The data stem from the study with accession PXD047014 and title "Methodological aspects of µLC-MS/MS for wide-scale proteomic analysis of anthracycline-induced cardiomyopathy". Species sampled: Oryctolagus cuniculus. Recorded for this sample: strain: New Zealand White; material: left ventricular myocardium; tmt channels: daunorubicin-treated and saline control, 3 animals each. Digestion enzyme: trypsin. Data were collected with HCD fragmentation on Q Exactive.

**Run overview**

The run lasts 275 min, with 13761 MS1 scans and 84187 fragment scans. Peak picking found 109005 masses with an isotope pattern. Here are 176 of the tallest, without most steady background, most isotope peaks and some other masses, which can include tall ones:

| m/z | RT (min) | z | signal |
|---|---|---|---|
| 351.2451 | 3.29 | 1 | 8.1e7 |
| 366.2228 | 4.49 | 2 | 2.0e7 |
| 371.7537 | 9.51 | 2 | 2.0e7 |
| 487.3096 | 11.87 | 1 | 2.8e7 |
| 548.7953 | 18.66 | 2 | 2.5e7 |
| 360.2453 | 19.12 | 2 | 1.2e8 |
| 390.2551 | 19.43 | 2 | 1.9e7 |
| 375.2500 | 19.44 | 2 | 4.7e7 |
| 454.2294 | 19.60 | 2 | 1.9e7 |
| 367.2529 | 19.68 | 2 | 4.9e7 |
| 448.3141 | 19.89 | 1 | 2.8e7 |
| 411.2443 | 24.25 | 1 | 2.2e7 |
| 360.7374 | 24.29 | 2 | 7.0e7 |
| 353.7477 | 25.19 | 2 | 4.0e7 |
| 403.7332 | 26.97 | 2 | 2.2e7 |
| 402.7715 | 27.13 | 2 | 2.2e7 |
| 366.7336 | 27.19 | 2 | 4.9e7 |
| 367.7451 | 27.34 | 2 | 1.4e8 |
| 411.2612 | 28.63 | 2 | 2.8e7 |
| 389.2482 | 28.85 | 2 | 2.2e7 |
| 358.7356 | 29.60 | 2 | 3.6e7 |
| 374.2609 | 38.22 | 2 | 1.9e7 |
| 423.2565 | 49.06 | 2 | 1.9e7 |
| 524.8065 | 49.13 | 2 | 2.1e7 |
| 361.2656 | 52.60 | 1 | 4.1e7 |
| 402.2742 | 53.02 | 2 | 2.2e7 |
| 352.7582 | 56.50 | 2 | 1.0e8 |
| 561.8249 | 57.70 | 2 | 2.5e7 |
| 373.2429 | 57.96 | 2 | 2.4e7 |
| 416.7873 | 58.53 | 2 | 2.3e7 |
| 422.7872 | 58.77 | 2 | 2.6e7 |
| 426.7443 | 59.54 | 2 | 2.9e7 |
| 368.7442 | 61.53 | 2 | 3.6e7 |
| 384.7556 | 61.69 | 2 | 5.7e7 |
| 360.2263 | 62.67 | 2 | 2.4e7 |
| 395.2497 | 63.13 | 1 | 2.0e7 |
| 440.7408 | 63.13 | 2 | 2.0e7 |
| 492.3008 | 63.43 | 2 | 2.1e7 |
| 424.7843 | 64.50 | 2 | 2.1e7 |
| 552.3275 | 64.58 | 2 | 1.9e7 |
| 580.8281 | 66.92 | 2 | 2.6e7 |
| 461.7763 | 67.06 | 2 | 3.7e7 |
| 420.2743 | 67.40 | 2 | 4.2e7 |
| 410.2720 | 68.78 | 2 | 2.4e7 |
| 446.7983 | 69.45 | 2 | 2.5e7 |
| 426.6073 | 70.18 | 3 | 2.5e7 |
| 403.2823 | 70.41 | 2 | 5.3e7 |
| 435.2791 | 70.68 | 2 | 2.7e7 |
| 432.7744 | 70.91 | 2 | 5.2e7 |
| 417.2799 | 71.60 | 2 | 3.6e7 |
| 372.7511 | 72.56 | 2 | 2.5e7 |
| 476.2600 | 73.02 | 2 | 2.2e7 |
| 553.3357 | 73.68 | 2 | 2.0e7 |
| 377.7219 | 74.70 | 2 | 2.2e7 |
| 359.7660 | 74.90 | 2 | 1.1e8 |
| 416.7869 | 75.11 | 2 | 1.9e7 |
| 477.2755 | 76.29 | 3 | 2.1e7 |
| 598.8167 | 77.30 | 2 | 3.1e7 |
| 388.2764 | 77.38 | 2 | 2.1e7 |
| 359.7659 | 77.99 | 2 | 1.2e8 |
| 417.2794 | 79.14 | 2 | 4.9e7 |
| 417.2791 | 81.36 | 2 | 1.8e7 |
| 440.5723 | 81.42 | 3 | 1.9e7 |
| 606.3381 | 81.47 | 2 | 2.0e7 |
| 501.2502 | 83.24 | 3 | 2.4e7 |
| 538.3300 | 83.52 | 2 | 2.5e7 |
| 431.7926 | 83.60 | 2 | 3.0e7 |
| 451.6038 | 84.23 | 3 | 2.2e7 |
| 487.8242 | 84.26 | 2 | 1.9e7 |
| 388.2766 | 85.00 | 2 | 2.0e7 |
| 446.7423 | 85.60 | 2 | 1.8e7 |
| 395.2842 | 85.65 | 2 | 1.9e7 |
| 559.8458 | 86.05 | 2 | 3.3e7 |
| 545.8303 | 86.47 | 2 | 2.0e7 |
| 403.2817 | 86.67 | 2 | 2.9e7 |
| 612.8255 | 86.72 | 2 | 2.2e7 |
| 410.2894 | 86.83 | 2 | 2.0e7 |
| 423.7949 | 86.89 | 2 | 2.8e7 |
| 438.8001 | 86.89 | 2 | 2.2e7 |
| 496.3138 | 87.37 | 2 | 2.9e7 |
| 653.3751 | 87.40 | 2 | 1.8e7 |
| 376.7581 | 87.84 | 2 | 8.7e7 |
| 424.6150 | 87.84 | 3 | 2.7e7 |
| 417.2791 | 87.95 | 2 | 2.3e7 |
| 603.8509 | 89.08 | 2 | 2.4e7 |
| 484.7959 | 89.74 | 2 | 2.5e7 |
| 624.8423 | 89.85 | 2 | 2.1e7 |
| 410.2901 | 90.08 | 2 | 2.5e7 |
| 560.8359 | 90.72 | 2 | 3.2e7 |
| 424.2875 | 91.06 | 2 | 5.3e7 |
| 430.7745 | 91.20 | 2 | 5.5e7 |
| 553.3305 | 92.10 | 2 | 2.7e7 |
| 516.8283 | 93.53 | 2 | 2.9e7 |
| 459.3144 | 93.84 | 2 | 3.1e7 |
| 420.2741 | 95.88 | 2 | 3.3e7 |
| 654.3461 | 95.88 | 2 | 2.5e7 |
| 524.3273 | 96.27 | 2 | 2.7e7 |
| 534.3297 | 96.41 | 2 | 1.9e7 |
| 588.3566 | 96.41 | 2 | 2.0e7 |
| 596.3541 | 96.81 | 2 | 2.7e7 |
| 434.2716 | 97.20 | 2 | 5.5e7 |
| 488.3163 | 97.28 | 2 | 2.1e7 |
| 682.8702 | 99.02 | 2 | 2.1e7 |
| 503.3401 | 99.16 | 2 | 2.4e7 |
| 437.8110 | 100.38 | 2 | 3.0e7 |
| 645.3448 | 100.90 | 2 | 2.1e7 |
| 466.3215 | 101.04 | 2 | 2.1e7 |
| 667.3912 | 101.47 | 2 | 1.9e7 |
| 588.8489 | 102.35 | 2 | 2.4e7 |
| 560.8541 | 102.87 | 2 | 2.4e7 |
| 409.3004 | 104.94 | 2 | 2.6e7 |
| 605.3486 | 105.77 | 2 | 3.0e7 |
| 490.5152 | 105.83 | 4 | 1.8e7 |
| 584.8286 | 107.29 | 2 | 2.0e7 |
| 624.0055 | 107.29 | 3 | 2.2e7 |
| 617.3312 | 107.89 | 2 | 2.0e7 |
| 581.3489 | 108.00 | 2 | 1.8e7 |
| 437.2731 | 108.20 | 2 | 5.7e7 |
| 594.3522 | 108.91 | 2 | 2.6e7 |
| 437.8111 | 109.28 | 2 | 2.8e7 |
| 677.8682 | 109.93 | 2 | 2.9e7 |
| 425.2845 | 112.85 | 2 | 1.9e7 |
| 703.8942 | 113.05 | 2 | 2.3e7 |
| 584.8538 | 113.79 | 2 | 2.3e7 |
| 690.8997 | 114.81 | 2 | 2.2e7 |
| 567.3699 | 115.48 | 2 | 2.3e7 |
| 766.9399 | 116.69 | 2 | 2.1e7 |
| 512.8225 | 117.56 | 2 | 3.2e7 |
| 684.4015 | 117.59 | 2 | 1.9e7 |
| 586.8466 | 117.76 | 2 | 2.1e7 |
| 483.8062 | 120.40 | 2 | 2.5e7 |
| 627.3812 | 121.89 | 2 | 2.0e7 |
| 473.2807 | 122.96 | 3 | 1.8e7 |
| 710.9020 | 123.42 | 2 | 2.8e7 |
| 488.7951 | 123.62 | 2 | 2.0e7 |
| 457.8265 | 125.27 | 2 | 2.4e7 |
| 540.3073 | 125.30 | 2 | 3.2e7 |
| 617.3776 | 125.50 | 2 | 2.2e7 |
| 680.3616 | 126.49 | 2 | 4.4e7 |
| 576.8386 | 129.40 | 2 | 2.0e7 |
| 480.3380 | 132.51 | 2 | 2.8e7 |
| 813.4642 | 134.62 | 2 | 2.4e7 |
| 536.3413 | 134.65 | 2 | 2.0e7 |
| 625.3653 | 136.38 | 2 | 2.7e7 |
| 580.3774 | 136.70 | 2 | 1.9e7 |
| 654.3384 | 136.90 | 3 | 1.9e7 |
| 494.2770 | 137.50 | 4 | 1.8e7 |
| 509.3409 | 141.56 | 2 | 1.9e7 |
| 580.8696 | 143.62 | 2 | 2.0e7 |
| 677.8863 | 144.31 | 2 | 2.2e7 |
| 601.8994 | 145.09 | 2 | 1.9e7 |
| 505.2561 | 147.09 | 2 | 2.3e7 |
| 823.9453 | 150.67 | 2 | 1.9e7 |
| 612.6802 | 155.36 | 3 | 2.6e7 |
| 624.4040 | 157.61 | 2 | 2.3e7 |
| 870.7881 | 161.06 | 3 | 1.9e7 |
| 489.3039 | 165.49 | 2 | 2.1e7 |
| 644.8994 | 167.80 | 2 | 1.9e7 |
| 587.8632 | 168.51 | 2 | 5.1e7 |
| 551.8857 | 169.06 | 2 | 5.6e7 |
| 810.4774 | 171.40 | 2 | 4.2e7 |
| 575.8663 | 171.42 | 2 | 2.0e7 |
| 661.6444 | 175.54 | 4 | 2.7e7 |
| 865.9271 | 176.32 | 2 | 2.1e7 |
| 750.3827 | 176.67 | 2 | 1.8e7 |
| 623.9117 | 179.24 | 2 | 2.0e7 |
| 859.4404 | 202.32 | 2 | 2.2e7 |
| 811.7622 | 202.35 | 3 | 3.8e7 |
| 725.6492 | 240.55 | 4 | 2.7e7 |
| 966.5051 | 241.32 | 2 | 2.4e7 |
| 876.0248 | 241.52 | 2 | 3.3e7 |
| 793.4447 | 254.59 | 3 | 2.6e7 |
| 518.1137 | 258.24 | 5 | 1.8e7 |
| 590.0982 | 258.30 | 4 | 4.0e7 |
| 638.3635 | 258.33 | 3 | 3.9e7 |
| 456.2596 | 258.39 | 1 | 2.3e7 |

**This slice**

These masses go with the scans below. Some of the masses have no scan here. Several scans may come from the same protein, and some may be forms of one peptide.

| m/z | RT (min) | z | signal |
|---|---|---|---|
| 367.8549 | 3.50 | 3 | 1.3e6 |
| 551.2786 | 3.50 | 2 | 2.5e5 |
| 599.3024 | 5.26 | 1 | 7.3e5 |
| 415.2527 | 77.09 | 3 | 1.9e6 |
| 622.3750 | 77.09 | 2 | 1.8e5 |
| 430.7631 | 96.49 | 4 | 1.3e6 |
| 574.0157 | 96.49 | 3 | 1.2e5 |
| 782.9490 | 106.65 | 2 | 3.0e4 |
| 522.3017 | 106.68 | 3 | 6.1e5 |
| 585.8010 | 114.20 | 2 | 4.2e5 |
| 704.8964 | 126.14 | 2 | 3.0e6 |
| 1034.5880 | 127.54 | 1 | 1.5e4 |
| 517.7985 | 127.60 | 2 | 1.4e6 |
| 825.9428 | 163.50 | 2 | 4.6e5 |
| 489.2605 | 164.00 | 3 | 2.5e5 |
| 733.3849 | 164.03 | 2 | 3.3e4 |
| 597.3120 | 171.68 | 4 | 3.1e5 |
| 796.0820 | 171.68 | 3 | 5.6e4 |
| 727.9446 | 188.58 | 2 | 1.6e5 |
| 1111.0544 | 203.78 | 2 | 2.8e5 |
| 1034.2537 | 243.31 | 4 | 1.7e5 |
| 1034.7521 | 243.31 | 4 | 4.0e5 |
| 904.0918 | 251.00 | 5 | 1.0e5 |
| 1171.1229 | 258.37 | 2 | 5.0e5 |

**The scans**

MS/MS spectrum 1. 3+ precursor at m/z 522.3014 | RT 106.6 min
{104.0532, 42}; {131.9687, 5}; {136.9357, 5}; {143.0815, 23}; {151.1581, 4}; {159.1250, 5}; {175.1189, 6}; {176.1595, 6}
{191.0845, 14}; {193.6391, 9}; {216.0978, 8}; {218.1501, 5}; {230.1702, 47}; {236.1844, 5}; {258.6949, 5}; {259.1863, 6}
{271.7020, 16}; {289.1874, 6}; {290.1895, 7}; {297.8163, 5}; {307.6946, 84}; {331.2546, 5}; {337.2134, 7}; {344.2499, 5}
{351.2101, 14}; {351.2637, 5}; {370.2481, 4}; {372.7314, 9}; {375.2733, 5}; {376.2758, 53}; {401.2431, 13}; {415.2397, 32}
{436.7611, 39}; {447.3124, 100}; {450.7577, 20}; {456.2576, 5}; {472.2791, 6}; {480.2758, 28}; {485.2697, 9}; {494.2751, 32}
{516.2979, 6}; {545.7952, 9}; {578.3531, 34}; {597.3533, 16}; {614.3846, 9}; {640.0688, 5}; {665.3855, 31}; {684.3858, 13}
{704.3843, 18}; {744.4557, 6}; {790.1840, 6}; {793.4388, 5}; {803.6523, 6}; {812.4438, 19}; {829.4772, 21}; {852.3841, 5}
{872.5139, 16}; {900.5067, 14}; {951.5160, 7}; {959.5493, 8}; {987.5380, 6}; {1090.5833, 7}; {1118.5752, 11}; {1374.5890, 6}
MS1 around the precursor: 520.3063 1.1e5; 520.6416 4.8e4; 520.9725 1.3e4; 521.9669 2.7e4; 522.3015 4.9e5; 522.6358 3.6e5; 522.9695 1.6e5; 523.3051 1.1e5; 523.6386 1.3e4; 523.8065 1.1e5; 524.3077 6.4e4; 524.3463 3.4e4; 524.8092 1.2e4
Annotated peaks:
* 376.2758 = y1
* 447.3124 = y2
* 578.3531 = y3
* 665.3855 = y4
* 793.4388 = y6
* 951.5160 = y8
* 193.6391 = b1++
* 614.3846 = b3
* 307.6946 = b3++
* 351.2101 = b4++
* 829.4772 = b6
* 415.2397 = b6++
* 900.5067 = b7
* 450.7577 = b7++
* 987.5380 = b8
* 494.2751 = b8++
* 1118.5752 = b9
* 597.3533 = b3-NH3
* 684.3858 = b4-NH3
* 812.4438 = b6-NH3
* 485.2697 = b8-H2O++
* 872.5139 = a7
* 959.5493 = a8
* 1090.5833 = a9
* 516.2979 = precursor-H2O+++
* 216.0978 = internal SAG
* 104.0532 = immonium M
* 230.1702 = tag ion
Sequence: (+229.16)-RLDSAGASMAK(+229.16)
Confidence: 99%

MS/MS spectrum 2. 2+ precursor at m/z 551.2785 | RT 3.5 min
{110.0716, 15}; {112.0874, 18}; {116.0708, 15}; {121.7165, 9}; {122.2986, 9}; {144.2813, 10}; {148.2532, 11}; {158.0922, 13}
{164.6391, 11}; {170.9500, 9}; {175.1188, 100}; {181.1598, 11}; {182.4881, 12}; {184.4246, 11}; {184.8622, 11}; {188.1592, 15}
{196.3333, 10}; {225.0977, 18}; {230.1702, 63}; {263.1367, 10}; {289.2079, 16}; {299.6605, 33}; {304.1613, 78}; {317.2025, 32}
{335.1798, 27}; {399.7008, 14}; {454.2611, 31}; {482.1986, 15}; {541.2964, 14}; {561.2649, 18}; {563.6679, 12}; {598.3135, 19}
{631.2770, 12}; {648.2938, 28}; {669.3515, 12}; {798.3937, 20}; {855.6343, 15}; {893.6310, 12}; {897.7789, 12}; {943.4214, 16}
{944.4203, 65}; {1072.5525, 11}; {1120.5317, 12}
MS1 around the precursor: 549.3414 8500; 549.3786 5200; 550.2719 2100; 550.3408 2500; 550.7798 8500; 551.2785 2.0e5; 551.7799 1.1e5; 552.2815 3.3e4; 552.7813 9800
Annotated peaks:
* 175.1188 = y1
* 304.1613 = y2
* 561.2649 = y5
* 648.2938 = y6
* 317.2025 = b1
* 454.2611 = b2
* 541.2964 = b3
* 598.3135 = b4
* 299.6605 = b4++
* 669.3515 = b5
* 335.1798 = b5++
* 798.3937 = b6
* 399.7008 = b6++
* 158.0922 = y1-NH3
* 289.2079 = a1
* 225.0977 = internal HS
* 110.0716 = immonium H
* 112.0874 = immonium R-NH3
* 230.1702 = tag ion
Sequence: (+229.16)-SHSGAEER
Confidence: 99%

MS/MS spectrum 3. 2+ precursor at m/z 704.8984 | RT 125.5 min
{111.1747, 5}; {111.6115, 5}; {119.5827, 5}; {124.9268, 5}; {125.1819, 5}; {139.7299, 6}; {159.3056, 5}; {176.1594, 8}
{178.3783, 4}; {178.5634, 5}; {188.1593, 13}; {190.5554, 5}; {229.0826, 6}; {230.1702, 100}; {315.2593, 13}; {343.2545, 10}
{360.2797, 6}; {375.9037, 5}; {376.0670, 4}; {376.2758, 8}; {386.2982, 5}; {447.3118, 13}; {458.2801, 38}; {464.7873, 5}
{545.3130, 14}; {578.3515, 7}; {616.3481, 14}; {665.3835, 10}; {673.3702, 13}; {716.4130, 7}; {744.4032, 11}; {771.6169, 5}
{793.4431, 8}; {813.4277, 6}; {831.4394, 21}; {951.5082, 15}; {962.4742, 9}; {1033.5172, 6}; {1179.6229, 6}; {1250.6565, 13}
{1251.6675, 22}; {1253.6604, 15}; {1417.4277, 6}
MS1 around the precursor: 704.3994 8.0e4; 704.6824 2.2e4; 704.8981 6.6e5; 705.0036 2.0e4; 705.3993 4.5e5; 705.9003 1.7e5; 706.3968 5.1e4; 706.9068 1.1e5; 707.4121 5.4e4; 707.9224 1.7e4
Compared with scan 1, this peptide measures about 156.10 Da lighter. Recurring here: scan 1's y1, y2, y3, y4, y6 and y8. Moved by the same mass: scan 1's b3 to 458.2801 (b2 here), b6 to 673.3702 (b5 here), b7 to 744.4032 (b6 here), b8 to 831.4394 (b7 here), b9 to 962.4742 (b8 here).
Annotated peaks:
* 376.2758 = y1
* 447.3118 = y2
* 578.3515 = y3
* 665.3835 = y4
* 793.4431 = y6
* 951.5082 = y8
* 343.2545 = b1
* 458.2801 = b2
* 545.3130 = b3
* 616.3481 = b4
* 673.3702 = b5
* 744.4032 = b6
* 831.4394 = b7
* 962.4742 = b8
* 1033.5172 = b9
* 813.4277 = b7-H2O
* 315.2593 = a1
* 716.4130 = a6
* 230.1702 = tag ion
Sequence: (+229.16)-LDSAGASMAK(+229.16)
Confidence: 99%

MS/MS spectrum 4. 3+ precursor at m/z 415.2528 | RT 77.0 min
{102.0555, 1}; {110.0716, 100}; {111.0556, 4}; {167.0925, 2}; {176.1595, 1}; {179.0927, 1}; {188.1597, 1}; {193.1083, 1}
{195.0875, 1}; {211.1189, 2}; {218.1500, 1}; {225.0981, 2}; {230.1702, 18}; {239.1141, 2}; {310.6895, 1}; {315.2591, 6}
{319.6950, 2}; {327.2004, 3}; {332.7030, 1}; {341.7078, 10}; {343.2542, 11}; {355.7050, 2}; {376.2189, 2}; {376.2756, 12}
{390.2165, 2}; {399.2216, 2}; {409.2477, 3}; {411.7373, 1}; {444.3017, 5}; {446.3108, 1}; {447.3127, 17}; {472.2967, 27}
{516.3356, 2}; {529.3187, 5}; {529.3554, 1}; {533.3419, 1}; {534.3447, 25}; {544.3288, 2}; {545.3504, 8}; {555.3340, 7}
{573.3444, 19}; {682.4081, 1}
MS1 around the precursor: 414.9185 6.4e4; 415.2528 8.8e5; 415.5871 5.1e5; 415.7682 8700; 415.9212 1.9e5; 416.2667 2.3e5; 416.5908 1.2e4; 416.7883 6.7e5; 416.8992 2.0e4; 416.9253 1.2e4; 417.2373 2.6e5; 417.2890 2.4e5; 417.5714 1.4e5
Annotated peaks:
* 376.2756 = y1
* 447.3127 = y2
* 534.3447 = y3
* 343.2542 = b1
* 472.2967 = b2
* 573.3444 = b3
* 355.7050 = b4++
* 399.2216 = b5++
* 516.3356 = y3-H2O
* 327.2004 = y4-H2O++
* 555.3340 = b3-H2O
* 390.2165 = b5-H2O++
* 315.2591 = a1
* 444.3017 = a2
* 545.3504 = a3
* 409.2477 = precursor-H2O+++
* 211.1189 = internal TH-CO
* 225.0981 = internal HS
* 239.1141 = internal TH
* 102.0555 = immonium E
* 110.0716 = immonium H
* 230.1702 = tag ion
Sequence: (+229.16)-LETHSAK(+229.16)
Confidence: 99%

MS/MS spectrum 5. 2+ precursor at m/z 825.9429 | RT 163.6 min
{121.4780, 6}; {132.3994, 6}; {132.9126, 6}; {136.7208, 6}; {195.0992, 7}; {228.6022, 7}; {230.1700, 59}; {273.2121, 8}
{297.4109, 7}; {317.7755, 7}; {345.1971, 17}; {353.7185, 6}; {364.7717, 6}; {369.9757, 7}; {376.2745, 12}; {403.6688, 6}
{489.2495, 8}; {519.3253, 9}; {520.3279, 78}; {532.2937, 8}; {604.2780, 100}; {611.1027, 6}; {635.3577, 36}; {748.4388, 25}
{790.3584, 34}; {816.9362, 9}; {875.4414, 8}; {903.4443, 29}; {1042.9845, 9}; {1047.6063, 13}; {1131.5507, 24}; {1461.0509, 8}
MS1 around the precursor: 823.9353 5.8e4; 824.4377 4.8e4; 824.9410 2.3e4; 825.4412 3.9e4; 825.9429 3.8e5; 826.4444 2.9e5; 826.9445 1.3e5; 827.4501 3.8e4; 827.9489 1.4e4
Annotated peaks:
* 376.2745 = y1
* 520.3279 = y3
* 635.3577 = y4
* 748.4388 = y5
* 1047.6063 = y7
* 345.1971 = b1
* 489.2495 = b3
* 604.2780 = b4
* 790.3584 = b5
* 903.4443 = b6
* 1131.5507 = b8
* 875.4414 = a6
* 816.9362 = precursor-H2O++
* 230.1700 = tag ion
Sequence: (+229.16)-DGSDWILN(+0.98)GSK(+229.16)
Confidence: 99%

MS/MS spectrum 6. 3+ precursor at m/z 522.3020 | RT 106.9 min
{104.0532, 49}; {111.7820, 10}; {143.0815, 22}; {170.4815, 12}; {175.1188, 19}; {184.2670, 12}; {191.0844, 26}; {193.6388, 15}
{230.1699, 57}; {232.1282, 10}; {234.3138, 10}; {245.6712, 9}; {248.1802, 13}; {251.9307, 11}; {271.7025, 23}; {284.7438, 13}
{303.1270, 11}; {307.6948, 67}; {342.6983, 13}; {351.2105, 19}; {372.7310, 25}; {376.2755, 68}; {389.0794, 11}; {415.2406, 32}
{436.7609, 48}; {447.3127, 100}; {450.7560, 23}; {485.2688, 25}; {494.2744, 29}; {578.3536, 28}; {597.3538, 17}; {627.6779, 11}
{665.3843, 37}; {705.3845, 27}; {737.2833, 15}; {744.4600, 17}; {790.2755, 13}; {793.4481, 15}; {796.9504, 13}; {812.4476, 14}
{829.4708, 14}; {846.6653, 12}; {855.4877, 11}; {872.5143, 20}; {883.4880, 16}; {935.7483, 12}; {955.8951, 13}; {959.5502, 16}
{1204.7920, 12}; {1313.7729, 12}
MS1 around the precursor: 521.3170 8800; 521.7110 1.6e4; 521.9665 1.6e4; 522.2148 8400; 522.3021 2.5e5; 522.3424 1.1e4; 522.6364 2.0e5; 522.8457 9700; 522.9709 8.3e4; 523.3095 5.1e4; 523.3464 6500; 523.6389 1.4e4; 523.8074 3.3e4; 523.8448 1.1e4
Same precursor as scan 1 and at about the same time. Recurring here: that scan's b6++, b7++, b8++, y1, y2, y3, y4 and y6.
Annotated peaks:
* 376.2755 = y1
* 447.3127 = y2
* 578.3536 = y3
* 665.3843 = y4
* 793.4481 = y6
* 193.6388 = b1++
* 307.6948 = b3++
* 351.2105 = b4++
* 829.4708 = b6
* 415.2406 = b6++
* 450.7560 = b7++
* 494.2744 = b8++
* 597.3538 = b3-NH3
* 342.6983 = b4-NH3++
* 812.4476 = b6-NH3
* 883.4880 = b7-NH3
* 485.2688 = b8-H2O++
* 104.0532 = immonium M
* 230.1699 = tag ion
Sequence: (+229.16)-RLDSAGASMAK(+229.16)
Confidence: 99%

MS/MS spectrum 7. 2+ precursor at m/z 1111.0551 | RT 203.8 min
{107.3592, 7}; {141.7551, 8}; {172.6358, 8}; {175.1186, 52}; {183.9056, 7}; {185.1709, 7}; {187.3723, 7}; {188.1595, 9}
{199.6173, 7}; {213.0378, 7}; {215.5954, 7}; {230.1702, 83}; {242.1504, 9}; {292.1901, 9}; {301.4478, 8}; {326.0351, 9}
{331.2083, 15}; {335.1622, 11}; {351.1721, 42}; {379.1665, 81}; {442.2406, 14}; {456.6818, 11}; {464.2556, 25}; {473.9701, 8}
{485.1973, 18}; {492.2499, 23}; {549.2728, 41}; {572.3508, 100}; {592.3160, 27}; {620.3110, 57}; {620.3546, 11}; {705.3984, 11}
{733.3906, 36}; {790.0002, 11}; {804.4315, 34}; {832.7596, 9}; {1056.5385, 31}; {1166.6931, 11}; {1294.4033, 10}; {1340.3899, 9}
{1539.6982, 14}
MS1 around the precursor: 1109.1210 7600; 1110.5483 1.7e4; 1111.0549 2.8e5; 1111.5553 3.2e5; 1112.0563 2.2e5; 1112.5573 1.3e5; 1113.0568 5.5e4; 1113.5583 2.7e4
Annotated peaks:
* 175.1186 = y1
* 331.2083 = y3
* 572.3508 = y5
* 1056.5385 = y11
* 379.1665 = b1
* 492.2499 = b2
* 549.2728 = b3
* 620.3110 = b4
* 733.3906 = b5
* 804.4315 = b6
* 442.2406 = y4-NH3
* 351.1721 = a1
* 464.2556 = a2
* 592.3160 = a4
* 705.3984 = a5
* 242.1504 = internal LQ
* 485.1973 = internal PGAGSD
* 230.1702 = tag ion
Sequence: (+229.16)-C(+45.99)IGAIAMTEPGAGSDLQGVR
Confidence: 99%

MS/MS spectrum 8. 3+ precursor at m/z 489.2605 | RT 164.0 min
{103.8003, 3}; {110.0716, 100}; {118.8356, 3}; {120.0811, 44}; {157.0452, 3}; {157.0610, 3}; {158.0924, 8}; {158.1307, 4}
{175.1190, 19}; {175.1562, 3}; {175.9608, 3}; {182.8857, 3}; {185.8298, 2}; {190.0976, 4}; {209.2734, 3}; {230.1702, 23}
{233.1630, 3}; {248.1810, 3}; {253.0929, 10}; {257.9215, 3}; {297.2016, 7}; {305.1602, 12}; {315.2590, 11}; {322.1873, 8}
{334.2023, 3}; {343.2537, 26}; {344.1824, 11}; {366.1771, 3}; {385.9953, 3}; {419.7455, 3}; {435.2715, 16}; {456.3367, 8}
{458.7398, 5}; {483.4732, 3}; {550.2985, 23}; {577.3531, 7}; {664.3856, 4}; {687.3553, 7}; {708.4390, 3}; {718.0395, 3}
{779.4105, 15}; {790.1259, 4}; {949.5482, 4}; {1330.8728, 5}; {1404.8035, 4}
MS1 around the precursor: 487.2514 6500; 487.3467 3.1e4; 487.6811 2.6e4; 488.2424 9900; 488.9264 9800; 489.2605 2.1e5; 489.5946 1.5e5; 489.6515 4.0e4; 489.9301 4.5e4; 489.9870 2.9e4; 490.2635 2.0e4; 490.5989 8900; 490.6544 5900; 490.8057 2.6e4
Annotated peaks:
* 175.1190 = y1
* 322.1873 = y2
* 435.2715 = y3
* 550.2985 = y4
* 687.3553 = y5
* 344.1824 = y5++
* 343.2537 = b1
* 577.3531 = b3
* 664.3856 = b4
* 779.4105 = b5
* 458.7398 = b6++
* 158.0924 = y1-NH3
* 305.1602 = y2-NH3
* 315.2590 = a1
* 253.0929 = internal DH
* 366.1771 = internal HDI
* 110.0716 = immonium H
* 120.0811 = immonium F
* 230.1702 = tag ion
Sequence: (+229.16)-IFSSDHDIFR
Confidence: 99%

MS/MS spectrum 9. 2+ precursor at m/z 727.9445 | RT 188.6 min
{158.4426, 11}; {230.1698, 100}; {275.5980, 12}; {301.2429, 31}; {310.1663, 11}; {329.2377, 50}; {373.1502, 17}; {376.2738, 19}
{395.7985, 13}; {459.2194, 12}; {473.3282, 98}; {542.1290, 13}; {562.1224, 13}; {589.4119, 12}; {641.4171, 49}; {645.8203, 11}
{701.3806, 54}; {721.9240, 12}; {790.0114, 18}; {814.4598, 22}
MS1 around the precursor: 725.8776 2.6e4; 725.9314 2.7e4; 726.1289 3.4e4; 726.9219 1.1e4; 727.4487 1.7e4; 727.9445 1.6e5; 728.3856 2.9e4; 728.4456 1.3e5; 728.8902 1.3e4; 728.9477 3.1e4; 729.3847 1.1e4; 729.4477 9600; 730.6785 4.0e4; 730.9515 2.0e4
Annotated peaks:
* 376.2738 = y1
* 473.3282 = y2
* 641.4171 = y4
* 329.2377 = b1
* 701.3806 = b4
* 814.4598 = b5
* 301.2429 = a1
* 373.1502 = internal WAD
* 230.1698 = tag ion
Sequence: (+229.16)-VWADIPAPK(+229.16)
Confidence: 99%

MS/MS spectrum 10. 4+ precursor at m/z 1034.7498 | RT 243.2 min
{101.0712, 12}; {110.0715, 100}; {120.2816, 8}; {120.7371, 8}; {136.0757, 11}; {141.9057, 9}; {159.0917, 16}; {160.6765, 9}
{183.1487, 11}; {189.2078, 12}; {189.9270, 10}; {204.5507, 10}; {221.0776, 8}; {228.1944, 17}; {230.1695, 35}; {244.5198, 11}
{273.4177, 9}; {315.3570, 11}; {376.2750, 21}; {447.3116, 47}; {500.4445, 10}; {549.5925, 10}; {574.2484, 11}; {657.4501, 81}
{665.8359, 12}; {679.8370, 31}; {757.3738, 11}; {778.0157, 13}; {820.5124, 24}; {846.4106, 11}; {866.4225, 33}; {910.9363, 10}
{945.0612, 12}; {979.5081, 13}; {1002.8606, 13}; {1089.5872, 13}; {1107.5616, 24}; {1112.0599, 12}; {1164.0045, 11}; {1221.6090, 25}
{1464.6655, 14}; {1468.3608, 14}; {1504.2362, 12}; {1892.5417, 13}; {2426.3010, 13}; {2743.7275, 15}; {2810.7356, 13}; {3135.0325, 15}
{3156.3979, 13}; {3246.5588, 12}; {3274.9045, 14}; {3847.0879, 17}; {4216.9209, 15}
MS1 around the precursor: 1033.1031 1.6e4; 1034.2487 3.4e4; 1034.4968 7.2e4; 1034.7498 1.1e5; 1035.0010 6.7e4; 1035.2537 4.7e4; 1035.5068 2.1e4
Annotated peaks:
* 376.2750 = y1
* 447.3116 = y2
* 657.4501 = y4
* 820.5124 = y5
* 866.4225 = b5
* 979.5081 = b6
* 1107.5616 = b7
* 1221.6090 = b8
* 679.8370 = b9++
* 910.9363 = b13++
* 101.0712 = immonium Q
* 110.0715 = immonium H
* 136.0757 = immonium Y
* 159.0917 = immonium W
* 230.1695 = tag ion
Sequence: (+229.16)-YWASELQNHVAYEC(+45.99)VQLHGGSGYMWEYPIAK(+229.16) as its M+2 isotope
Confidence: 50%
Could also be: (+229.16)-YWASELQNHVAYEC(+45.99)VQ(+0.98)LHGGSGYMWEYPIAK(+229.16) as its M+1 isotope (confidence 40%)

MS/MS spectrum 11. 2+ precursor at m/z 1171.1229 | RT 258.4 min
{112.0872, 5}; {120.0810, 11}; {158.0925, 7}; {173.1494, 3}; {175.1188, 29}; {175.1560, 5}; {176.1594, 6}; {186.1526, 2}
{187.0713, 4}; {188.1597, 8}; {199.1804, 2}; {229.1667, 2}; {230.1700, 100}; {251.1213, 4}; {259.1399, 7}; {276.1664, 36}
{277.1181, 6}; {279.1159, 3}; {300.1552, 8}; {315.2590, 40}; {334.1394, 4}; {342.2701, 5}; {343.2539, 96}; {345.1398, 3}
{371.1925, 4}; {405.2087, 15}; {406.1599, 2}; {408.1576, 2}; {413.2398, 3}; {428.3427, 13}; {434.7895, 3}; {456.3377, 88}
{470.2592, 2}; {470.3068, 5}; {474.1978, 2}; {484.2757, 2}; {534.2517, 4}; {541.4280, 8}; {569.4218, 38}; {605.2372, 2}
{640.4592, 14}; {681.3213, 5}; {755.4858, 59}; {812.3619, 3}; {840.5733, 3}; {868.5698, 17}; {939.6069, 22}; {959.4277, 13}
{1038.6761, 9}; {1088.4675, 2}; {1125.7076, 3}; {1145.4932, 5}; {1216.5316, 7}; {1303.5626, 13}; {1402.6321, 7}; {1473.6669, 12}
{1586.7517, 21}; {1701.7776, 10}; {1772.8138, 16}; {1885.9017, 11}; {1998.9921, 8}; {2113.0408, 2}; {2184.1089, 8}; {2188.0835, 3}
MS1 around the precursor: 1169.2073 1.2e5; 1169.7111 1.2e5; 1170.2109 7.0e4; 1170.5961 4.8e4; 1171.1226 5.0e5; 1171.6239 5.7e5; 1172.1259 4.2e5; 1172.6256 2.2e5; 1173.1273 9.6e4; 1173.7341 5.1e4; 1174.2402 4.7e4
Annotated peaks:
* 175.1188 = y1
* 276.1664 = y2
* 405.2087 = y3
* 534.2517 = y4
* 681.3213 = y5
* 812.3619 = y6
* 959.4277 = y7
* 1088.4675 = y8
* 1145.4932 = y9
* 1216.5316 = y10
* 1303.5626 = y11
* 1402.6321 = y12
* 1473.6669 = y13
* 1586.7517 = y14
* 1701.7776 = y15
* 1772.8138 = y16
* 1885.9017 = y17
* 1998.9921 = y18
* 343.2539 = b1
* 456.3377 = b2
* 569.4218 = b3
* 640.4592 = b4
* 755.4858 = b5
* 868.5698 = b6
* 939.6069 = b7
* 1038.6761 = b8
* 1125.7076 = b9
* 158.0925 = y1-NH3
* 259.1399 = y2-NH3
* 315.2590 = a1
* 428.3427 = a2
* 541.4280 = a3
* 840.5733 = a6
* 187.0713 = internal AD
* 251.1213 = internal FM-CO
* 277.1181 = internal EF
* 279.1159 = internal FM
* 300.1552 = internal IAD
* 334.1394 = internal GEF
* 345.1398 = internal SAGE
* 371.1925 = internal ADLA
* 406.1599 = internal FEE
* 408.1576 = internal EFM
* 413.2398 = internal LIAD
* 112.0872 = immonium R-NH3
* 120.0810 = immonium F
* 230.1700 = tag ion
Sequence: (+229.16)-LLIADLAVSAGEFMFEETR
Confidence: 99%

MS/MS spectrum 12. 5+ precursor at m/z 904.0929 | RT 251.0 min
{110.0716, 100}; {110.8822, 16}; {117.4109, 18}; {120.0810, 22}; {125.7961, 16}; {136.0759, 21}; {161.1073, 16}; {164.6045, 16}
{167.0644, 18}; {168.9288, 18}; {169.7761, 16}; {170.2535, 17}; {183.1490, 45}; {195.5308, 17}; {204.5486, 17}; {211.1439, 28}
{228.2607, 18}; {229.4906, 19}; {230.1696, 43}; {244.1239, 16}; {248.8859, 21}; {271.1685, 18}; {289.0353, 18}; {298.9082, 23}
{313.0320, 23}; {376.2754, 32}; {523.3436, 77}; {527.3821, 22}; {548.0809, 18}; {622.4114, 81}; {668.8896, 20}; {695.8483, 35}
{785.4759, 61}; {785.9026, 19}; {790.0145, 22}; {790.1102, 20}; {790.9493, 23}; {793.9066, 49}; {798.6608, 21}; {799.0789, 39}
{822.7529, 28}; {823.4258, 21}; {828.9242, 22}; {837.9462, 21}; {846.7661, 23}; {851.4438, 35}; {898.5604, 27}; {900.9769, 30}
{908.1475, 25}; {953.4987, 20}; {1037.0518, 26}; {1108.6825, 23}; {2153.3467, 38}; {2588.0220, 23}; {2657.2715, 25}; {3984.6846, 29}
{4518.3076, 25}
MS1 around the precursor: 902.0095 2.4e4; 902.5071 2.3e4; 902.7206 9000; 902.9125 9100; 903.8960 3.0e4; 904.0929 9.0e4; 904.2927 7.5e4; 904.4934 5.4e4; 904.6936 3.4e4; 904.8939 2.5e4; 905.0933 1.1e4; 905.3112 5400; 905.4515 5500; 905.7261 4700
Annotated peaks:
* 376.2754 = y1
* 523.3436 = y2
* 622.4114 = y3
* 785.4759 = y4
* 898.5604 = y5
* 695.8483 = b10++
* 851.4438 = b13++
* 900.9769 = b14++
* 799.0789 = b20+++
* 822.7529 = b21+++
* 953.4987 = b25+++
* 785.9026 = b12-H2O++
* 183.1490 = internal PI-CO
* 211.1439 = internal PI
* 110.0716 = immonium H
* 120.0810 = immonium F
* 136.0759 = immonium Y
* 230.1696 = tag ion
Sequence: (+229.16)-VMDRPGNYVEPTIVTGLAHDAAIAHTETFAPILYVFK(+229.16) as its M+1 isotope
Confidence: 90%

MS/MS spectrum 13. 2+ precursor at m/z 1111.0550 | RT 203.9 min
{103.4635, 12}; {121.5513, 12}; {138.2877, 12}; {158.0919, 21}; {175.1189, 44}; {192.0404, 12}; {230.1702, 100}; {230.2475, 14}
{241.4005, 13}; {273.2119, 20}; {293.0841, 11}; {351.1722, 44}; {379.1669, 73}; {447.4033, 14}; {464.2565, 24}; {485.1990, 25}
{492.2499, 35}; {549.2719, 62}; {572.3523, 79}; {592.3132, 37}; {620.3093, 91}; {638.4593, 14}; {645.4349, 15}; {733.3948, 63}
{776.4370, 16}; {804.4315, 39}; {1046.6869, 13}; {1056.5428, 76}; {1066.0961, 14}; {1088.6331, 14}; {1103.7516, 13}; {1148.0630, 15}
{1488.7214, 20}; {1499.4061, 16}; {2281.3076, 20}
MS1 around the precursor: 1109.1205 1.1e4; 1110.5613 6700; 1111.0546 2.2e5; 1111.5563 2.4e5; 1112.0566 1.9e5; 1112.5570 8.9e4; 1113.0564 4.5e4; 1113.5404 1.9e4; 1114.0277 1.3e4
Same precursor as scan 7 and at about the same time. Recurring here: scan 7's b2, b3, b4, b5, b6, y1, y5 and y11.
Annotated peaks:
* 175.1189 = y1
* 572.3523 = y5
* 1056.5428 = y11
* 1488.7214 = y15
* 379.1669 = b1
* 492.2499 = b2
* 549.2719 = b3
* 620.3093 = b4
* 733.3948 = b5
* 804.4315 = b6
* 158.0919 = y1-NH3
* 351.1722 = a1
* 464.2565 = a2
* 592.3132 = a4
* 776.4370 = a6
* 485.1990 = internal PGAGSD
* 230.1702 = tag ion
Sequence: (+229.16)-C(+45.99)IGAIAMTEPGAGSDLQGVR
Confidence: 90%

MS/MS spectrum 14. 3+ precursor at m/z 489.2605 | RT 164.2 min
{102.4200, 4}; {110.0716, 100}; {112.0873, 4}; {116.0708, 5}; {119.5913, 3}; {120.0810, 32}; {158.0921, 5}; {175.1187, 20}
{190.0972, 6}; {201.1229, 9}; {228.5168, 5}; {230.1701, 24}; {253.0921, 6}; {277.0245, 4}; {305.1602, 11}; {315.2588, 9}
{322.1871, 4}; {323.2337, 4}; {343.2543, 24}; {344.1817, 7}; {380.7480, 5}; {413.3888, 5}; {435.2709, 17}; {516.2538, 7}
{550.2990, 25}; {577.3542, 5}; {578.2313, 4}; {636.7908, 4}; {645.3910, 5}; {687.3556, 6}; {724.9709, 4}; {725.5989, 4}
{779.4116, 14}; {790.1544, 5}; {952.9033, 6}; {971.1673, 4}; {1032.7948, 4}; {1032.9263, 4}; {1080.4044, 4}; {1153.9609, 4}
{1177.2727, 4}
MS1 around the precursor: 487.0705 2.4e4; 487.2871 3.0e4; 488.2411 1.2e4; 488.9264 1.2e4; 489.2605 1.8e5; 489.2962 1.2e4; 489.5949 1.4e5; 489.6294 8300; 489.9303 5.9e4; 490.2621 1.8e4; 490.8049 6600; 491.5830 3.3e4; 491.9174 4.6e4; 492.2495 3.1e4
Same precursor as scan 8 and at about the same time. Recurring here: that scan's b3, b5, y1, y2, y3, y4, y5 and y5++.
Annotated peaks:
* 175.1187 = y1
* 322.1871 = y2
* 435.2709 = y3
* 550.2990 = y4
* 687.3556 = y5
* 344.1817 = y5++
* 343.2543 = b1
* 577.3542 = b3
* 779.4116 = b5
* 516.2538 = b7++
* 158.0921 = y1-NH3
* 305.1602 = y2-NH3
* 315.2588 = a1
* 253.0921 = internal DH
* 110.0716 = immonium H
* 112.0873 = immonium R-NH3
* 120.0810 = immonium F
* 230.1701 = tag ion
Sequence: (+229.16)-IFSSDHDIFR
Confidence: 99%

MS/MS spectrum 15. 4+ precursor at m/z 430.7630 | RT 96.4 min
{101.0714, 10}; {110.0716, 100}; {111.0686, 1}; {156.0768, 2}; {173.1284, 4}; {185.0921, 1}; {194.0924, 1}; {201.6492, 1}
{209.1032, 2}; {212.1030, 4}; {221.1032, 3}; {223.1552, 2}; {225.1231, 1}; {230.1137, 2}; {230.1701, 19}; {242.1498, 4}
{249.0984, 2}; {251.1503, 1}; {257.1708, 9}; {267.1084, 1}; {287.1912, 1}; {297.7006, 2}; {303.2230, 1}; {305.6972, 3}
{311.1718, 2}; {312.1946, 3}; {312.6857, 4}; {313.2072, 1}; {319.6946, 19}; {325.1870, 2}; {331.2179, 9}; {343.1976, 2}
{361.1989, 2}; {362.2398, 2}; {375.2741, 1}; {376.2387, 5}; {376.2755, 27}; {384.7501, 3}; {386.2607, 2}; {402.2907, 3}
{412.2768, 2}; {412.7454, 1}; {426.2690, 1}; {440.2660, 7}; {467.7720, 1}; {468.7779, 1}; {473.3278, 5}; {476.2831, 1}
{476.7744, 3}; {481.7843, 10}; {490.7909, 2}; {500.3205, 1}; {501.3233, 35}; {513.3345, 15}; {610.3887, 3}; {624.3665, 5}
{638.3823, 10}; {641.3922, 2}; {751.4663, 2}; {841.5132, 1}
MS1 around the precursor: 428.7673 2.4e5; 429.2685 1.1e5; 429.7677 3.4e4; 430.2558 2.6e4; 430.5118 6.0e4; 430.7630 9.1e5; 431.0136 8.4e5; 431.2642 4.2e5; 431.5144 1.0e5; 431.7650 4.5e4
Annotated peaks:
* 376.2755 = y1
* 513.3345 = y2
* 257.1708 = y2++
* 641.3922 = y3
* 841.5132 = y5
* 331.2179 = b1
* 501.3233 = b3
* 638.3823 = b4
* 319.6946 = b4++
* 751.4663 = b5
* 376.2387 = b5++
* 440.2660 = b6++
* 490.7909 = b7++
* 624.3665 = y3-NH3
* 312.6857 = y3-NH3++
* 412.7454 = y5-NH3++
* 476.2831 = y6-H2O++
* 476.7744 = y6-NH3++
* 412.2768 = b2-H2O
* 481.7843 = b7-H2O++
* 303.2230 = a1
* 402.2907 = a2
* 473.3278 = a3
* 610.3887 = a4
* 209.1032 = internal AH
* 212.1030 = internal QT-H2O
* 223.1552 = internal HI-CO
* 230.1137 = internal QT
* 242.1498 = internal IQ
* 251.1503 = internal HI
* 325.1870 = internal IQT-H2O
* 343.1976 = internal IQT
* 101.0714 = immonium Q
* 110.0716 = immonium H
* 230.1701 = tag ion
Sequence: (+229.16)-TVAHIQTVQHK(+229.16)
Confidence: 99%

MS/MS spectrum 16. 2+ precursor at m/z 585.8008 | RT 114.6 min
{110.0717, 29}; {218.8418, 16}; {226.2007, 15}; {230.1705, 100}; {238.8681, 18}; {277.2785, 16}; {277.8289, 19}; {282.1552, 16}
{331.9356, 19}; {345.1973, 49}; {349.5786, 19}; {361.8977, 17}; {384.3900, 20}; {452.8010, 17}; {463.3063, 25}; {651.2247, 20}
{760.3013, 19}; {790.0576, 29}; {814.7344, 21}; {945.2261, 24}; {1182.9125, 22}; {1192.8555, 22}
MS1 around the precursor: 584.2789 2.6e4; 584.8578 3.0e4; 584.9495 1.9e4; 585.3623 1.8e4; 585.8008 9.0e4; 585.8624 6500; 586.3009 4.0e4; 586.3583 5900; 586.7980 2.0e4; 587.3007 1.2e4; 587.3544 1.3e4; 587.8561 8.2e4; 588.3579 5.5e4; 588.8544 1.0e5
Annotated peaks: nothing assigned
Sequence: none found

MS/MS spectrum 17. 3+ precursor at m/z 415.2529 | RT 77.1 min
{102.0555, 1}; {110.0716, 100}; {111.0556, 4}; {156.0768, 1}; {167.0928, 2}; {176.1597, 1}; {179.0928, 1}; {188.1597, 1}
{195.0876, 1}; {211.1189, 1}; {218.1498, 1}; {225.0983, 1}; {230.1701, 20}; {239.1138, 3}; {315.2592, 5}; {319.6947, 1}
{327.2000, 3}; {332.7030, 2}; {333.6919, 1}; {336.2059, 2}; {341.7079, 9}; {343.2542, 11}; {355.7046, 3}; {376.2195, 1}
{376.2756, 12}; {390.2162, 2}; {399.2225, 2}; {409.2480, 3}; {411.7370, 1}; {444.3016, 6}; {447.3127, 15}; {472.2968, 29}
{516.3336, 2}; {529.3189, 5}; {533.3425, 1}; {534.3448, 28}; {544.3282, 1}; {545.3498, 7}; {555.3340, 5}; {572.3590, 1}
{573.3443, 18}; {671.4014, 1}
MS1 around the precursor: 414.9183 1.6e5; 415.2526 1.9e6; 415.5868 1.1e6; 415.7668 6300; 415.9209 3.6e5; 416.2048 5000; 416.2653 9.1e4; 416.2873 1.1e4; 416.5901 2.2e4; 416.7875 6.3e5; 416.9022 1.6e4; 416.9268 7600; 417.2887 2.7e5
The same precursor as scan 4 and at about the same time. The peaks in common include scan 4's b1, b2, b3, b4++, b5++, y1, y2 and y3.
Annotated peaks:
* 376.2756 = y1
* 447.3127 = y2
* 534.3448 = y3
* 671.4014 = y4
* 336.2059 = y4++
* 343.2542 = b1
* 472.2968 = b2
* 573.3443 = b3
* 355.7046 = b4++
* 399.2225 = b5++
* 516.3336 = y3-H2O
* 327.2000 = y4-H2O++
* 555.3340 = b3-H2O
* 390.2162 = b5-H2O++
* 315.2592 = a1
* 444.3016 = a2
* 545.3498 = a3
* 409.2480 = precursor-H2O+++
* 211.1189 = internal TH-CO
* 225.0983 = internal HS
* 239.1138 = internal TH
* 102.0555 = immonium E
* 110.0716 = immonium H
* 230.1701 = tag ion
Sequence: (+229.16)-LETHSAK(+229.16)
Confidence: 99%

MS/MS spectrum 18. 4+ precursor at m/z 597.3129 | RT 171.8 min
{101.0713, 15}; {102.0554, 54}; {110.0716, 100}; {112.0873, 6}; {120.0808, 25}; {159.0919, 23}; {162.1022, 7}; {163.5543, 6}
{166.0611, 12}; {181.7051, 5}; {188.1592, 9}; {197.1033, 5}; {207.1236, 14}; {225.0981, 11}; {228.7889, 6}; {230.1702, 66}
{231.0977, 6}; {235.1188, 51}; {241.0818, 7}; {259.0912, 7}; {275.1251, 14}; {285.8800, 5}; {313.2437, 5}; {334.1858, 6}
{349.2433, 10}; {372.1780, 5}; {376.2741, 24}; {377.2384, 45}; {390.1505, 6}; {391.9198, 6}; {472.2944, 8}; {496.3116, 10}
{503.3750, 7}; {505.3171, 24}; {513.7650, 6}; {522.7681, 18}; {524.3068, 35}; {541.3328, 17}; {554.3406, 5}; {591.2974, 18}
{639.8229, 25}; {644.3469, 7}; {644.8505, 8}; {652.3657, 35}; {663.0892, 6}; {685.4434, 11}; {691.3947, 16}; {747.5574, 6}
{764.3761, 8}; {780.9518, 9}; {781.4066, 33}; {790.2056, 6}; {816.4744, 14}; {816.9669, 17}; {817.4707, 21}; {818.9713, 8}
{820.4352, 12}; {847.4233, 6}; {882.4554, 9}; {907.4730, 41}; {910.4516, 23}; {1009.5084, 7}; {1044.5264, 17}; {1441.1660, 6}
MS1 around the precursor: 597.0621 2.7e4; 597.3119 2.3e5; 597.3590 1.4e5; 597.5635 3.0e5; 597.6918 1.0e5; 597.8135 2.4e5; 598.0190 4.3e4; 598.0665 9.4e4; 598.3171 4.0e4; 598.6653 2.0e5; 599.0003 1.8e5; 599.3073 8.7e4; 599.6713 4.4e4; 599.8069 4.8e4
Annotated peaks:
* 376.2741 = y1
* 505.3171 = y2
* 691.3947 = y3
* 820.4352 = y4
* 907.4730 = y5
* 1044.5264 = y6
* 522.7681 = y6++
* 591.2974 = y7++
* 639.8229 = y8++
* 377.2384 = b1
* 524.3068 = b2
* 652.3657 = b3
* 781.4066 = b4
* 910.4516 = b5
* 1009.5084 = b6
* 513.7650 = y6-H2O++
* 764.3761 = b4-NH3
* 349.2433 = a1
* 496.3116 = a2
* 882.4554 = a5
* 197.1033 = internal HS-CO
* 207.1236 = internal PH-CO
* 225.0981 = internal HS
* 231.0977 = internal EE-CO
* 235.1188 = internal PH
* 241.0818 = internal EE-H2O
* 259.0912 = internal EE
* 275.1251 = internal HH
* 334.1858 = internal VPH
* 372.1780 = internal PHH
* 101.0713 = immonium Q
* 102.0554 = immonium E
* 110.0716 = immonium H
* 120.0808 = immonium F
* 159.0919 = immonium W
* 230.1702 = tag ion
Sequence: (+229.16)-FFQEEVVPHHSEWEK(+229.16)
Confidence: 99%

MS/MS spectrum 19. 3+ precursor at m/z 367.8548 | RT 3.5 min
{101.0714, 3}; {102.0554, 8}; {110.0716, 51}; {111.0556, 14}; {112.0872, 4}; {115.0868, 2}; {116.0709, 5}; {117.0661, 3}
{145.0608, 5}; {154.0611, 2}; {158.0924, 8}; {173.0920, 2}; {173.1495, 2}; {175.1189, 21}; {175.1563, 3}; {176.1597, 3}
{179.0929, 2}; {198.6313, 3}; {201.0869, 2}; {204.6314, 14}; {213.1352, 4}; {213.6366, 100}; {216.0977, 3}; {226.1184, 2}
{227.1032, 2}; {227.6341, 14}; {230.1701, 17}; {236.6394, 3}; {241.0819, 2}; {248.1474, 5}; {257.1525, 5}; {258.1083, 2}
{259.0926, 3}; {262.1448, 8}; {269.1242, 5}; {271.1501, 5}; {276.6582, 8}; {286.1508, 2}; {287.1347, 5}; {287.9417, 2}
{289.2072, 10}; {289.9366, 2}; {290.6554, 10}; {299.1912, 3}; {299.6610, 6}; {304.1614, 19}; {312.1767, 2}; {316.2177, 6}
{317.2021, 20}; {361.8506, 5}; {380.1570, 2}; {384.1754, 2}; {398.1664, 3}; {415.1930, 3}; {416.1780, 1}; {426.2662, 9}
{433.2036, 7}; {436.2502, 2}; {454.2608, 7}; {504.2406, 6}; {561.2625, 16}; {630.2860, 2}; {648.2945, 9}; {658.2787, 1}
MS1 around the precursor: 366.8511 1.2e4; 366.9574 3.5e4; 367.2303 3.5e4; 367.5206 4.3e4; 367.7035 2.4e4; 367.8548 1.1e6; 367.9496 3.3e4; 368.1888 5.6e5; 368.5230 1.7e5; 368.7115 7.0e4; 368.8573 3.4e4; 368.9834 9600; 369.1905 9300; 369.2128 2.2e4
The same neutral mass as scan 2, at another charge and at about the same time. Shared peaks include that scan's b1, b2, b4++, y1, y2, y5 and y6.
Annotated peaks:
* 175.1189 = y1
* 304.1614 = y2
* 433.2036 = y3
* 504.2406 = y4
* 561.2625 = y5
* 648.2945 = y6
* 317.2021 = b1
* 454.2608 = b2
* 227.6341 = b2++
* 271.1501 = b3++
* 299.6610 = b4++
* 158.0924 = y1-NH3
* 286.1508 = y2-H2O
* 287.1347 = y2-NH3
* 415.1930 = y3-H2O
* 416.1780 = y3-NH3
* 630.2860 = y6-H2O
* 384.1754 = y7-H2O++
* 436.2502 = b2-H2O
* 262.1448 = b3-H2O++
* 290.6554 = b4-H2O++
* 289.2072 = a1
* 426.2662 = a2
* 361.8506 = precursor-H2O+++
* 117.0661 = internal SG-CO
* 145.0608 = internal SG
* 173.0920 = internal AE-CO
* 201.0869 = internal AE
* 216.0977 = internal SGA
* 241.0819 = internal EE-H2O
* 258.1083 = internal GAE
* 259.0926 = internal EE
* 102.0554 = immonium E
* 110.0716 = immonium H
* 112.0872 = immonium R-NH3
* 230.1701 = tag ion
Sequence: (+229.16)-SHSGAEER
Confidence: 99%

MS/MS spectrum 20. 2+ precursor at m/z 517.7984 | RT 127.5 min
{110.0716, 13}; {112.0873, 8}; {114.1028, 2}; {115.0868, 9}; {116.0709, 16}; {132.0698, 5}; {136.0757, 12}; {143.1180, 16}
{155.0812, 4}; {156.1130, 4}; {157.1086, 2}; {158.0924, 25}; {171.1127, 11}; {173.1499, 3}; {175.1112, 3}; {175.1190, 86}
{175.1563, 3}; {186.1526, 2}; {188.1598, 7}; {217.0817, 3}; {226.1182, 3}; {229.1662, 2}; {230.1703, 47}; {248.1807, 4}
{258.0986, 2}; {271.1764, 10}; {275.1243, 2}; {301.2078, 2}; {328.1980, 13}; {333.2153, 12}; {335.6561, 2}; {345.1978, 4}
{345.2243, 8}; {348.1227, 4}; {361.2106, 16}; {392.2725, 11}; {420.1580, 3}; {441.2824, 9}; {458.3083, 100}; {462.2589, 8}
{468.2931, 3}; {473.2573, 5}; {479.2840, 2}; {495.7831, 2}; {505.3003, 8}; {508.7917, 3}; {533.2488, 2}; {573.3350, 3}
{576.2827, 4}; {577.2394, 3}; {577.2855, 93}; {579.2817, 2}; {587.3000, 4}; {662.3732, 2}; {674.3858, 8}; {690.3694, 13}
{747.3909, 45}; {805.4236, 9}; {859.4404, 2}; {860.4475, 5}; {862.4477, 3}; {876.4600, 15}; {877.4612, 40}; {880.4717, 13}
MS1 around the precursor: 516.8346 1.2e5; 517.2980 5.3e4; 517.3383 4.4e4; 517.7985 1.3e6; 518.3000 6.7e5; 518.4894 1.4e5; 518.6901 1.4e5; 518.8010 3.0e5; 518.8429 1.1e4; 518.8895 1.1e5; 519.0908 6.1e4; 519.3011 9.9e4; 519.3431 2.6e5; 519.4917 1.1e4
Annotated peaks:
* 175.1190 = y1
* 345.2243 = y3
* 458.3083 = y4
* 573.3350 = y5
* 674.3858 = y6
* 361.2106 = b1
* 462.2589 = b2
* 577.2855 = b3
* 690.3694 = b4
* 747.3909 = b5
* 157.1086 = y1-H2O
* 158.0924 = y1-NH3
* 271.1764 = y2-NH3
* 328.1980 = y3-NH3
* 441.2824 = y4-NH3
* 333.2153 = a1
* 662.3732 = a4
* 508.7917 = precursor-H2O++
* 143.1180 = internal IG-CO
* 171.1127 = internal IG
* 217.0817 = internal TD
* 112.0873 = immonium R-NH3
* 230.1703 = tag ion
Sequence: (+229.16)-MTDIGIR
Confidence: 99%

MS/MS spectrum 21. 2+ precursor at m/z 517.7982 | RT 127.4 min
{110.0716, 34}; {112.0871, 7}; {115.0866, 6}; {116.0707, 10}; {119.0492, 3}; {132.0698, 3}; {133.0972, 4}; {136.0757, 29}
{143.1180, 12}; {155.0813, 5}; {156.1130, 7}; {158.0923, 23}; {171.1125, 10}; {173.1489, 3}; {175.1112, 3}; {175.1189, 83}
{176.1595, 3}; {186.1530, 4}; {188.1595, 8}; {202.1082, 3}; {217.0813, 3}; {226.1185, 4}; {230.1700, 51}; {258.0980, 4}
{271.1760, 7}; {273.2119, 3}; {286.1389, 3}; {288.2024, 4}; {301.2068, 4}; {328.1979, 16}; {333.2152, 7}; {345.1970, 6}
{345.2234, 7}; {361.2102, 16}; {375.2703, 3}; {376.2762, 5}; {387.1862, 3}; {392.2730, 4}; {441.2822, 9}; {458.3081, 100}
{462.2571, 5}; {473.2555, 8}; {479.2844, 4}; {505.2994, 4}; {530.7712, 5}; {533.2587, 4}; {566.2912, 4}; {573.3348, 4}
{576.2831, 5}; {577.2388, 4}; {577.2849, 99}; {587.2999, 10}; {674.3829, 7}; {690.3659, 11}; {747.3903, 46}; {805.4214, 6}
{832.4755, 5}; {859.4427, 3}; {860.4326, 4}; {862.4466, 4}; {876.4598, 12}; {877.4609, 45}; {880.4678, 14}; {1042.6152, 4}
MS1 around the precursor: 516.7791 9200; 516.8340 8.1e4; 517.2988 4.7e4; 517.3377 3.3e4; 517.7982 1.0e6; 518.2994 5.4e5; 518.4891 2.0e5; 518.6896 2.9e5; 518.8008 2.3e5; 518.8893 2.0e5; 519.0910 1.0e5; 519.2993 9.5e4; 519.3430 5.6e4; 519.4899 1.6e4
Same precursor as scan 20 and at about the same time. Recurring here: scan 20's b3, b4, b5, y1, y3, y4, y5 and y6.
Annotated peaks:
* 175.1189 = y1
* 288.2024 = y2
* 345.2234 = y3
* 458.3081 = y4
* 573.3348 = y5
* 674.3829 = y6
* 361.2102 = b1
* 462.2571 = b2
* 577.2849 = b3
* 690.3659 = b4
* 747.3903 = b5
* 158.0923 = y1-NH3
* 271.1760 = y2-NH3
* 328.1979 = y3-NH3
* 441.2822 = y4-NH3
* 333.2152 = a1
* 143.1180 = internal IG-CO
* 171.1125 = internal IG
* 217.0813 = internal TD
* 286.1389 = internal DIG
* 387.1862 = internal TDIG
* 112.0871 = immonium R-NH3
* 230.1700 = tag ion
Sequence: (+229.16)-MTDIGIR
Confidence: 99%

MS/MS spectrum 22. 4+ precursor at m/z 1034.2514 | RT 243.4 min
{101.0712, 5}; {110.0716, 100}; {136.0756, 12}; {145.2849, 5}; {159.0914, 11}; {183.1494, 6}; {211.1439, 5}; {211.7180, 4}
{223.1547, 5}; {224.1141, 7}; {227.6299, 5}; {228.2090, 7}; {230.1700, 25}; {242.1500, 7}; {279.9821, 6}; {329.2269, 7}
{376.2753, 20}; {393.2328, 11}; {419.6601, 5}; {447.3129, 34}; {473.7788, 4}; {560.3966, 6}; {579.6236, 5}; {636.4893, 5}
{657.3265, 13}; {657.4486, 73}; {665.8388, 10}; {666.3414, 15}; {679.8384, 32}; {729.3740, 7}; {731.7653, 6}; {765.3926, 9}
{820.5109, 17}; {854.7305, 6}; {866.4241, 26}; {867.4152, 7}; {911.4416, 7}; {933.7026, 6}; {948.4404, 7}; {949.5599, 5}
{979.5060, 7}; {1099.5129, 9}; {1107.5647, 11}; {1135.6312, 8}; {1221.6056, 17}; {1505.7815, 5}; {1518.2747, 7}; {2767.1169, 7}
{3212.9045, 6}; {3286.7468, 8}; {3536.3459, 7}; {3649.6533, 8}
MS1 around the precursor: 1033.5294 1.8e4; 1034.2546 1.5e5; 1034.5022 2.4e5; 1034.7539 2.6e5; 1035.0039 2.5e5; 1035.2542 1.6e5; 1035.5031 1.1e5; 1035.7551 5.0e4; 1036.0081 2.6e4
Annotated peaks:
* 376.2753 = y1
* 447.3129 = y2
* 560.3966 = y3
* 657.4486 = y4
* 329.2269 = y4++
* 820.5109 = y5
* 949.5599 = y6
* 1135.6312 = y7
* 393.2328 = b1
* 866.4241 = b5
* 979.5060 = b6
* 1107.5647 = b7
* 1221.6056 = b8
* 679.8384 = b9++
* 729.3740 = b10++
* 183.1494 = internal PI-CO
* 211.1439 = internal PI
* 242.1500 = internal LQ
* 101.0712 = immonium Q
* 110.0716 = immonium H
* 136.0756 = immonium Y
* 159.0914 = immonium W
* 230.1700 = tag ion
Sequence: (+229.16)-YWASELQNHVAYEC(+45.99)VQLHGGSGYMWEYPIAK(+229.16)
Confidence: 90%

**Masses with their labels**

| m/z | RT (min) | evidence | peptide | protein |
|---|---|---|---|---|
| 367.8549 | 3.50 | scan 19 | (+229.16)-SHSGAEER | KANSL1L |
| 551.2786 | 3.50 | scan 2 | (+229.16)-SHSGAEER | KANSL1L |
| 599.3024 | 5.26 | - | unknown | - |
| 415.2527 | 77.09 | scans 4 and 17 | (+229.16)-LETHSAK(+229.16) | KANSL1L |
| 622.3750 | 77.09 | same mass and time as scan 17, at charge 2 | (+229.16)-LETHSAK(+229.16) | KANSL1L |
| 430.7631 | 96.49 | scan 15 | (+229.16)-TVAHIQTVQHK(+229.16) | KANSL1L |
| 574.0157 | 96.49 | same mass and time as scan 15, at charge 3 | (+229.16)-TVAHIQTVQHK(+229.16) | KANSL1L |
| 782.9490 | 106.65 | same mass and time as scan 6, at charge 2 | (+229.16)-RLDSAGASMAK(+229.16) | KANSL1L |
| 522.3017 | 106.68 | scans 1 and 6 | (+229.16)-RLDSAGASMAK(+229.16) | KANSL1L |
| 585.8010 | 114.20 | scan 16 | unknown | - |
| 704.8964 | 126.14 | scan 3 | (+229.16)-LDSAGASMAK(+229.16) | KANSL1L |
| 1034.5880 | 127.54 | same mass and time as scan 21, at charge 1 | (+229.16)-MTDIGIR | KANSL1L |
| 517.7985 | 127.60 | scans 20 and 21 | (+229.16)-MTDIGIR | KANSL1L |
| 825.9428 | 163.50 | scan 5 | (+229.16)-DGSDWILN(+0.98)GSK(+229.16) | KANSL1L |
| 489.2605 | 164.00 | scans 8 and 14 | (+229.16)-IFSSDHDIFR | KANSL1L |
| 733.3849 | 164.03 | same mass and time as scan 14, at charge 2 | (+229.16)-IFSSDHDIFR | KANSL1L |
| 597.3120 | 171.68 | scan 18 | (+229.16)-FFQEEVVPHHSEWEK(+229.16) | KANSL1L |
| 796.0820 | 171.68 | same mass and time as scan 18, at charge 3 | (+229.16)-FFQEEVVPHHSEWEK(+229.16) | KANSL1L |
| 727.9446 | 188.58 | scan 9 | (+229.16)-VWADIPAPK(+229.16) | ALDH7A1 |
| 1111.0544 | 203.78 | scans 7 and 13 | (+229.16)-C(+45.99)IGAIAMTEPGAGSDLQGVR | KANSL1L |
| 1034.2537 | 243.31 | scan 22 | (+229.16)-YWASELQNHVAYEC(+45.99)VQLHGGSGYMWEYPIAK(+229.16) | KANSL1L |
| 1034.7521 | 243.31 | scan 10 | (+229.16)-YWASELQNHVAYEC(+45.99)VQLHGGSGYMWEYPIAK(+229.16) as its M+2 isotope (uncertain) | KANSL1L |
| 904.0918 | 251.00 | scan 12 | (+229.16)-VMDRPGNYVEPTIVTGLAHDAAIAHTETFAPILYVFK(+229.16) as its M+1 isotope | ALDH7A1 |
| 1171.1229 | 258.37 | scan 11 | (+229.16)-LLIADLAVSAGEFMFEETR | KANSL1L |

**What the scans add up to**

- Scans 1, 2, 3, 4, 5, 6, 7, 8, 10, 11, 13, 14, 15, 17, 18, 19, 20, 21 and 22: 12 peptides of KAT8 regulatory NSL complex subunit 1 like (KANSL1L, G1SRD2). These scans cover residues 28-42, 44-50, 52-61, 67-81, 166-185, 191-201, 259-277, 289-299 and 325-366 of its 396 residues.
- Scans 9 and 12: 2 peptides of aldehyde dehydrogenase (NAD(+)) (ALDH7A1, A0A5F9DE25). These scans cover residues 220-228 and 547-583 of its 685 residues.